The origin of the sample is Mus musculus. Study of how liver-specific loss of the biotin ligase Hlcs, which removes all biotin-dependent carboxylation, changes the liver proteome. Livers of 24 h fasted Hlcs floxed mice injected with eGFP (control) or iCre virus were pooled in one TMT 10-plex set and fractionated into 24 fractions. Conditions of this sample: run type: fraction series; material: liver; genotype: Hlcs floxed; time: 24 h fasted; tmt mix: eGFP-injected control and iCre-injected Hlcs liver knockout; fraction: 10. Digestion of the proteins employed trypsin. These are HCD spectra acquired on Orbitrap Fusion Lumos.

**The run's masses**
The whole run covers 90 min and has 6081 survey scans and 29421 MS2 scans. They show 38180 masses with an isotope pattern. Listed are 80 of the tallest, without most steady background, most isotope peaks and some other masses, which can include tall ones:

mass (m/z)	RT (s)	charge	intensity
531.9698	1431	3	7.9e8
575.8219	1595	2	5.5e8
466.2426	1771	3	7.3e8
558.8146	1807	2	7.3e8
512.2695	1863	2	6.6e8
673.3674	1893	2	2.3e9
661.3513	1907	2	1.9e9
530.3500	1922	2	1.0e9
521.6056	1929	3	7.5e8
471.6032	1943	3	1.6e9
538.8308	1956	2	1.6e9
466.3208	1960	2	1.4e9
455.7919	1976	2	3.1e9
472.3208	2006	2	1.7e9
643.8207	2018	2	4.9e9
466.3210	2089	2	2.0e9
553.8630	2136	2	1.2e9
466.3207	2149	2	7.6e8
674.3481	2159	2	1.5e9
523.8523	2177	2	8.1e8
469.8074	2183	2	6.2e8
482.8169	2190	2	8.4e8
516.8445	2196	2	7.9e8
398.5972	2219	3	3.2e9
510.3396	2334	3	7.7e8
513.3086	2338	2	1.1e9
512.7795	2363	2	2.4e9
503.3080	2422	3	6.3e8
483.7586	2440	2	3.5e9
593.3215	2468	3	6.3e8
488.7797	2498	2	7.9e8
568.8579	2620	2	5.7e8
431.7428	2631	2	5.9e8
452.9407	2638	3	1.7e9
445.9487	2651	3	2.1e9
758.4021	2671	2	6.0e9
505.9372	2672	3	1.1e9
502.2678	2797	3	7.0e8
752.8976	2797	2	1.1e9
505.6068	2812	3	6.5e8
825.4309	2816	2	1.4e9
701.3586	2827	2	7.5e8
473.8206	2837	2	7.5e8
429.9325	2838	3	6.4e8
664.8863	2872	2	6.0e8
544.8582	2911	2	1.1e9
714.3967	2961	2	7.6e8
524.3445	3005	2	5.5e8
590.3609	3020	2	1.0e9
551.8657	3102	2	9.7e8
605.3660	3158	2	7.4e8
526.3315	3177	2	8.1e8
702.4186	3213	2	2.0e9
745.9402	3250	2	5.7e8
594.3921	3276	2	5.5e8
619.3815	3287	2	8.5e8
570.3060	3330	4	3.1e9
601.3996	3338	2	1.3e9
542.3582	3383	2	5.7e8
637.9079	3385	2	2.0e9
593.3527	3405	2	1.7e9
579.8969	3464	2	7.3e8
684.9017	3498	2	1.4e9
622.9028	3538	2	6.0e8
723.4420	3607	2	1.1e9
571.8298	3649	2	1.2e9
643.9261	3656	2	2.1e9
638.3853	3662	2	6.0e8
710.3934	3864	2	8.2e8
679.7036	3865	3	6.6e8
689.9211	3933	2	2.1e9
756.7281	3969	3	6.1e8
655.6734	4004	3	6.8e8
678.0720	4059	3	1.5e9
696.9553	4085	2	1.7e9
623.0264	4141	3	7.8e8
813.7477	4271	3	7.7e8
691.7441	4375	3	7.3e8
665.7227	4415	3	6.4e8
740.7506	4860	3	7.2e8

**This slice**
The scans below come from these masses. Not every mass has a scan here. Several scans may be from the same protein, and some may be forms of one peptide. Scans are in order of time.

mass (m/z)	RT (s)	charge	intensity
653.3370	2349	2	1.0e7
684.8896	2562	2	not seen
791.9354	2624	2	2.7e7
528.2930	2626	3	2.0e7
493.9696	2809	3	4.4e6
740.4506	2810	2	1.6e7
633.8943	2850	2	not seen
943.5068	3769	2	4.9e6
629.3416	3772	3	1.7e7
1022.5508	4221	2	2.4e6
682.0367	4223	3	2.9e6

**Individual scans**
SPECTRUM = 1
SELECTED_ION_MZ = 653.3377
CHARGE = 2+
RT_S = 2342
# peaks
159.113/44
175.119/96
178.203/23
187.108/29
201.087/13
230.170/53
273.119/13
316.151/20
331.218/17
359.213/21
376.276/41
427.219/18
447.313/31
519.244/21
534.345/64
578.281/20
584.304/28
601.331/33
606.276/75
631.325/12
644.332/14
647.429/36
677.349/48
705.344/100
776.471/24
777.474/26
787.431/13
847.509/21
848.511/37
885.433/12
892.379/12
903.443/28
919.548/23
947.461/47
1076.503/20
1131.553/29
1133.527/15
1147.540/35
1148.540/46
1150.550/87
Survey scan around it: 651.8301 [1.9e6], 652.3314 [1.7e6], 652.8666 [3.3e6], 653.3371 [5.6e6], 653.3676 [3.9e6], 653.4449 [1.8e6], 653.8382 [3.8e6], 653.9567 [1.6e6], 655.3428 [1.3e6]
Fragment assignments: [(175.119, "y1"), (601.331, "y5"), (787.431, "y7"), (947.461, "y8"), (359.213, "b1"), (519.244, "b2"), (606.276, "b3"), (705.344, "b4"), (903.443, "b6"), (1131.553, "b8"), (273.119, "y2-NH3"), (584.304, "y5-NH3"), (885.433, "b6-H2O"), (331.218, "a1"), (578.281, "a3"), (677.349, "a4"), (644.332, "p-H2O^2"), (159.113, "int(SV-CO)"), (187.108, "int(SV)"), (427.219, "int(PTLD)"), (230.170, "cleaved tag")]
Putative peptide: (+229.16)-EC(+57.02)SVPTLDR [confident, 99%]

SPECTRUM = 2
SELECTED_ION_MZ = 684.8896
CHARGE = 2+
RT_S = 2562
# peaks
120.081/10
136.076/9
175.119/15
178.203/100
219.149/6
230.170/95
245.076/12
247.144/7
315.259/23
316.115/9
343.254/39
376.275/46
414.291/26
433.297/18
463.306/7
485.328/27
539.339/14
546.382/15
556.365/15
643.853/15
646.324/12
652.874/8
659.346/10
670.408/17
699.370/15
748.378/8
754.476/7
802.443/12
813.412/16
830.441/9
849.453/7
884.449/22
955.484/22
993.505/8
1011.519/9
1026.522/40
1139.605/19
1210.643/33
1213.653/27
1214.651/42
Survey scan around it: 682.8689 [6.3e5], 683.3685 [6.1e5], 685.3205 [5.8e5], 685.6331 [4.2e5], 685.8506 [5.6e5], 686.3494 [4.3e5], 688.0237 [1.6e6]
Fragment assignments: [(376.275, "y1"), (539.339, "y2"), (699.370, "y3"), (813.412, "y4"), (884.449, "y5"), (955.484, "y6"), (1026.522, "y7"), (343.254, "b1"), (414.291, "b2"), (485.328, "b3"), (556.365, "b4"), (670.408, "b5"), (830.441, "b6"), (993.505, "b7"), (315.259, "a1"), (802.443, "a6"), (136.076, "immonium Y"), (230.170, "cleaved tag")]
Putative peptide: (+229.16)-LAAANC(+57.02)YK(+229.16) [confident, 99%]

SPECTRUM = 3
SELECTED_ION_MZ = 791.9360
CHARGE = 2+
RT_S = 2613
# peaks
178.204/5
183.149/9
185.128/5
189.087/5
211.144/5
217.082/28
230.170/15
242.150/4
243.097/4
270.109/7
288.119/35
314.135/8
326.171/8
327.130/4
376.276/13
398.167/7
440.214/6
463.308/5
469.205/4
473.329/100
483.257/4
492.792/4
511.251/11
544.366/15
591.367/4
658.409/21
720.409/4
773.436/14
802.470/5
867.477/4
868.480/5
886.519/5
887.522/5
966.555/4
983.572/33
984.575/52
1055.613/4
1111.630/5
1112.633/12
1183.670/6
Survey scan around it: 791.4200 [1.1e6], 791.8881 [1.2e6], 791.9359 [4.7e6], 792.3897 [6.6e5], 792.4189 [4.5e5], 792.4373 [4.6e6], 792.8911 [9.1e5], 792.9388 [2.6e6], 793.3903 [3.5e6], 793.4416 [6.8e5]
Fragment assignments: [(376.276, "y1"), (473.329, "y2"), (544.366, "y3"), (658.409, "y4"), (773.436, "y5"), (886.519, "y6"), (983.572, "y7"), (1111.630, "y9"), (217.082, "b2"), (288.119, "b3"), (966.555, "y7-NH3"), (270.109, "b3-H2O"), (511.251, "b6-H2O"), (189.087, "a2"), (183.149, "int(PL-CO)"), (185.128, "int(AL)"), (211.144, "int(PL)"), (242.150, "int(LAG)"), (326.171, "int(PLD)"), (398.167, "int(DNAP)"), (440.214, "int(PLDN)"), (230.170, "cleaved tag")]
Putative peptide: SEALAGAPLDNAPK(+229.16) [confident, 99%]

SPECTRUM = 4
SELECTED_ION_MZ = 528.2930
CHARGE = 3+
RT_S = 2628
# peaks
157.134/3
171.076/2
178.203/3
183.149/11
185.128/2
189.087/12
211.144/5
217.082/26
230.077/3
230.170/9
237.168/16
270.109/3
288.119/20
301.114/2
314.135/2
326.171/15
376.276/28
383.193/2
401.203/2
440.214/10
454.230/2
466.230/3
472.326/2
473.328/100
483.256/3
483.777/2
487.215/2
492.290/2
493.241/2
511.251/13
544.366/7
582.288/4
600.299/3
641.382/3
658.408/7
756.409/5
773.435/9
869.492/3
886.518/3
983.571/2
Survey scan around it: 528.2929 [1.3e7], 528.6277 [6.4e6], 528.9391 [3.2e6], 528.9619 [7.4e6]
Same neutral mass as scan 3, in a different charge state and at about the same time. The peaks in common include that scan's b3, y1, y2, y3, y4, y5, y6 and y7.
Fragment assignments: [(376.276, "y1"), (473.328, "y2"), (237.168, "y2^2"), (544.366, "y3"), (658.408, "y4"), (773.435, "y5"), (886.518, "y6"), (983.571, "y7"), (492.290, "y7^2"), (217.082, "b2"), (288.119, "b3"), (401.203, "b4"), (600.299, "b7"), (641.382, "y4-NH3"), (756.409, "y5-NH3"), (869.492, "y6-NH3"), (483.777, "y7-NH3^2"), (270.109, "b3-H2O"), (383.193, "b4-H2O"), (454.230, "b5-H2O"), (511.251, "b6-H2O"), (582.288, "b7-H2O"), (189.087, "a2"), (157.134, "int(AL-CO)"), (183.149, "int(PL-CO)"), (185.128, "int(AL)"), (211.144, "int(PL)"), (230.077, "int(DN)"), (301.114, "int(DNA)"), (326.171, "int(PLD)"), (440.214, "int(PLDN)"), (230.170, "cleaved tag")]
Putative peptide: SEALAGAPLDNAPK(+229.16) [confident, 99%]

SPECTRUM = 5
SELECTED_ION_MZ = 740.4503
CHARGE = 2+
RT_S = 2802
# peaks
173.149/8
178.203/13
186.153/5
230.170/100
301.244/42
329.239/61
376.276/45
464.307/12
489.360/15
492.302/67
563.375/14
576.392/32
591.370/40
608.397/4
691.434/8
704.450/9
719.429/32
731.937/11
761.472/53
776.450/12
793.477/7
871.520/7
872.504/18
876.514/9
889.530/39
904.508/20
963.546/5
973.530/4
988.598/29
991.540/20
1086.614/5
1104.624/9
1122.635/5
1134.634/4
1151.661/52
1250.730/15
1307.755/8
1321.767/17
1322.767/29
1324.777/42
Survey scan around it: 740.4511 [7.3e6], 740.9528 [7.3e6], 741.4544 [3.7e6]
Fragment assignments: [(376.276, "y1"), (489.360, "y2"), (576.392, "y3"), (704.450, "y4"), (761.472, "y5"), (889.530, "y6"), (988.598, "y7"), (1151.661, "y8"), (329.239, "b1"), (492.302, "b2"), (591.370, "b3"), (719.429, "b4"), (776.450, "b5"), (904.508, "b6"), (991.540, "b7"), (1104.624, "b8"), (871.520, "y6-H2O"), (872.504, "y6-NH3"), (1134.634, "y8-NH3"), (973.530, "b7-H2O"), (1086.614, "b8-H2O"), (301.244, "a1"), (464.307, "a2"), (563.375, "a3"), (691.434, "a4"), (876.514, "a6"), (963.546, "a7"), (731.937, "p-NH3^2"), (230.170, "cleaved tag")]
Putative peptide: (+229.16)-VYVQGQSLK(+229.16) [confident, 99%]

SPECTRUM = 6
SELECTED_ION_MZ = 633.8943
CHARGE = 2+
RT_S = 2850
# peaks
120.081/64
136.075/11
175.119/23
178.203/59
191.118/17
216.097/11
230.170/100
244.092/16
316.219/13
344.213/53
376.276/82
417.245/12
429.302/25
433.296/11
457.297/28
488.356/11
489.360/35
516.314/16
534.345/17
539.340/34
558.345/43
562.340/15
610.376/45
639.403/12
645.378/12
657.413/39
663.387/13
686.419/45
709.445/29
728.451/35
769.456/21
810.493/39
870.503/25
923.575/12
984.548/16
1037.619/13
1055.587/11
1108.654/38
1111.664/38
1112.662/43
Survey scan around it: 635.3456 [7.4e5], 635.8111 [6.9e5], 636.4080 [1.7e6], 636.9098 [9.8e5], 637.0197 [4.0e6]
Fragment assignments: [(376.276, "y1"), (539.340, "y2"), (610.376, "y3"), (709.445, "y4"), (810.493, "y5"), (923.575, "y6"), (344.213, "b1"), (457.297, "b2"), (558.345, "b3"), (657.413, "b4"), (728.451, "b5"), (639.403, "b4-H2O"), (316.219, "a1"), (429.302, "a2"), (136.075, "immonium Y"), (230.170, "cleaved tag")]
Putative peptide: (+229.16)-NITVAYK(+229.16) [confident, 99%]

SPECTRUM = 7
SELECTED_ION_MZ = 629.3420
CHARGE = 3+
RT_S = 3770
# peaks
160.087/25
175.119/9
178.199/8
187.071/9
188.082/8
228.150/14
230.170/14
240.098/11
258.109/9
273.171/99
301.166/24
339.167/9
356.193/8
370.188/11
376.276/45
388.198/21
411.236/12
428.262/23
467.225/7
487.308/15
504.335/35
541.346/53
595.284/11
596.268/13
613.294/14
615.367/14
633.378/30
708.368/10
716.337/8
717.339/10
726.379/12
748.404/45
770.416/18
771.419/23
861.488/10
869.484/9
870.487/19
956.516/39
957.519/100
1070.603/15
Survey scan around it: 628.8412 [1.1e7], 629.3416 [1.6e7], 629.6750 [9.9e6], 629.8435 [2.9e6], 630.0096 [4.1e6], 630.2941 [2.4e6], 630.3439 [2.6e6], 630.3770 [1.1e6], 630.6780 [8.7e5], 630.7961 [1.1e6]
Fragment assignments: [(376.276, "y1"), (504.335, "y2"), (633.378, "y3"), (748.404, "y4"), (861.488, "y5"), (356.193, "b3"), (613.294, "b5"), (726.379, "b6"), (487.308, "y2-NH3"), (615.367, "y3-H2O"), (240.098, "b2-NH3"), (339.167, "b3-NH3"), (467.225, "b4-NH3"), (595.284, "b5-H2O"), (596.268, "b5-NH3"), (708.368, "b6-H2O"), (230.170, "cleaved tag")]
Putative peptide: QQVQELLGELDEQK(+229.16) [confident, 99%]

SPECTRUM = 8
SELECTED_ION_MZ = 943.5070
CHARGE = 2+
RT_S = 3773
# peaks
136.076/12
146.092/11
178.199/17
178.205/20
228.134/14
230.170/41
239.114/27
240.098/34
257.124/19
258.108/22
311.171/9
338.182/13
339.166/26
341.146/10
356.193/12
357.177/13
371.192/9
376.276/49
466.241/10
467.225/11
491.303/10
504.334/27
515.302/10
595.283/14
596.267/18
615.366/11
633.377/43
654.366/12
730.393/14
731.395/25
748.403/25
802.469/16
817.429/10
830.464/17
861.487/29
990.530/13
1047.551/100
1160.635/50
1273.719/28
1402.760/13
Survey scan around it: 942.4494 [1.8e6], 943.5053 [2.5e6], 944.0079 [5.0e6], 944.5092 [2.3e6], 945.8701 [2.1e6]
The same neutral mass as scan 7, in a different charge state and at about the same time. The peaks in common include scan 7's b3, y1, y2, y3, y4 and y5.
Fragment assignments: [(376.276, "y1"), (504.334, "y2"), (633.377, "y3"), (748.403, "y4"), (861.487, "y5"), (990.530, "y6"), (1047.551, "y7"), (1160.635, "y8"), (1273.719, "y9"), (1402.760, "y10"), (257.124, "b2"), (356.193, "b3"), (615.366, "y3-H2O"), (730.393, "y4-H2O"), (239.114, "b2-H2O"), (240.098, "b2-NH3"), (338.182, "b3-H2O"), (339.166, "b3-NH3"), (466.241, "b4-H2O"), (467.225, "b4-NH3"), (595.283, "b5-H2O"), (596.267, "b5-NH3"), (228.134, "int(QV)"), (258.108, "int(QE)"), (357.177, "int(VQE)"), (371.192, "int(QEL)"), (230.170, "cleaved tag")]
Putative peptide: QQVQELLGELDEQK(+229.16) [confident, 99%]

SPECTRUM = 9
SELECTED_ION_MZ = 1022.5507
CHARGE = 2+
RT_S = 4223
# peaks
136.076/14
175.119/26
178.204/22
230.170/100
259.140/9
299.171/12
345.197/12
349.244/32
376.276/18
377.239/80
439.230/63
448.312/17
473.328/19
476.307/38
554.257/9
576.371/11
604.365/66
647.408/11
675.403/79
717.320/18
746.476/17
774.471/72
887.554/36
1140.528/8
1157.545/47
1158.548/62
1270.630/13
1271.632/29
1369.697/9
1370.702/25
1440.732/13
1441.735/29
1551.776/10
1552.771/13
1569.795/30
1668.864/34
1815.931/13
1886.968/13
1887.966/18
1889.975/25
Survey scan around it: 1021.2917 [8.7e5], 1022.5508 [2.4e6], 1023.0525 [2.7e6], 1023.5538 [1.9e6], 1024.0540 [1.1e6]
Fragment assignments: [(175.119, "y1"), (439.230, "y3"), (554.257, "y4"), (717.320, "y5"), (1157.545, "y9"), (1270.630, "y10"), (1369.697, "y11"), (1440.732, "y12"), (377.239, "b1"), (476.307, "b2"), (604.365, "b3"), (675.403, "b4"), (774.471, "b5"), (887.554, "b6"), (259.140, "y2-NH3"), (1140.528, "y9-NH3"), (1551.776, "y13-NH3"), (349.244, "a1"), (448.312, "a2"), (576.371, "a3"), (647.408, "a4"), (746.476, "a5"), (299.171, "int(VQA)"), (136.076, "immonium Y"), (230.170, "cleaved tag"), (1158.548, "y9 13C"), (1552.771, "y13-NH3 13C")]
Putative peptide: (+229.16)-FVQAVIPTIEYDYTR [confident, 99%]

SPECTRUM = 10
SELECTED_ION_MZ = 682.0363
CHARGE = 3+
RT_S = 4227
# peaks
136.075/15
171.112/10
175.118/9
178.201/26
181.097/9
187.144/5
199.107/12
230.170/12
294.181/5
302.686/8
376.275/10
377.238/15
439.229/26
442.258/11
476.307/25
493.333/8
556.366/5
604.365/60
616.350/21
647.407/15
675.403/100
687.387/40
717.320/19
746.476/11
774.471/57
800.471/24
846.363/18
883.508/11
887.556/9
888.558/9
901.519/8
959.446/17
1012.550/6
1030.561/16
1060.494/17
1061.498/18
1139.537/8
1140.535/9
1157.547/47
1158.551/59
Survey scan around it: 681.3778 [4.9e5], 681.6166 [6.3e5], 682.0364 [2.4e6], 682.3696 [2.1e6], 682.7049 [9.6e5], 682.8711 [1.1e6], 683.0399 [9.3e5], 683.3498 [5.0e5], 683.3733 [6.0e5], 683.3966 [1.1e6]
The same neutral mass as scan 9, at another charge and at about the same time. Recurring here: scan 9's b3, b4, b5, b6, y1, y3, y5 and y9.
Fragment assignments: [(175.118, "y1"), (439.229, "y3"), (717.320, "y5"), (846.363, "y6"), (959.446, "y7"), (1060.494, "y8"), (1157.547, "y9"), (377.238, "b1"), (476.307, "b2"), (604.365, "b3"), (675.403, "b4"), (774.471, "b5"), (887.556, "b6"), (1139.537, "y9-H2O"), (647.407, "a4"), (746.476, "a5"), (171.112, "int(AV)"), (181.097, "int(PT-H2O)"), (199.107, "int(PT)"), (136.075, "immonium Y"), (230.170, "cleaved tag"), (888.558, "b6 13C"), (1061.498, "y8 13C"), (1140.535, "y9-H2O 13C"), (1158.551, "y9 13C")]
Putative peptide: (+229.16)-FVQAVIPTIEYDYTR [confident, 99%]

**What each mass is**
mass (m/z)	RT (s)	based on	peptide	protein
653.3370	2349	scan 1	(+229.16)-EC(+57.02)SVPTLDR	Cfh
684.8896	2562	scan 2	(+229.16)-LAAANC(+57.02)YK(+229.16)	Adk
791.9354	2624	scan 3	SEALAGAPLDNAPK(+229.16)	Mrpl12
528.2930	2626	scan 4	SEALAGAPLDNAPK(+229.16)	Mrpl12
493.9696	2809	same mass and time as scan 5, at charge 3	(+229.16)-VYVQGQSLK(+229.16)	Cfh
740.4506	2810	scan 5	(+229.16)-VYVQGQSLK(+229.16)	Cfh
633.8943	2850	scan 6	(+229.16)-NITVAYK(+229.16)	Tex264
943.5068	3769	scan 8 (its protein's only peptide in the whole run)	QQVQELLGELDEQK(+229.16)	Eps15 (rests on one peptide)
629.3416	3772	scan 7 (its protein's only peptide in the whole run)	QQVQELLGELDEQK(+229.16)	Eps15 (rests on one peptide)
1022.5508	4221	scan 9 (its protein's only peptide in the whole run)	(+229.16)-FVQAVIPTIEYDYTR	Atg3 (rests on one peptide)
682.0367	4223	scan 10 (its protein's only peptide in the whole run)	(+229.16)-FVQAVIPTIEYDYTR	Atg3 (rests on one peptide)

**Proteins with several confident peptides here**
- Scans 1 and 5: 2 peptides of Complement factor H (Cfh, P06909). These scans cover residues 405-413 and 568-576 of its 1234 residues.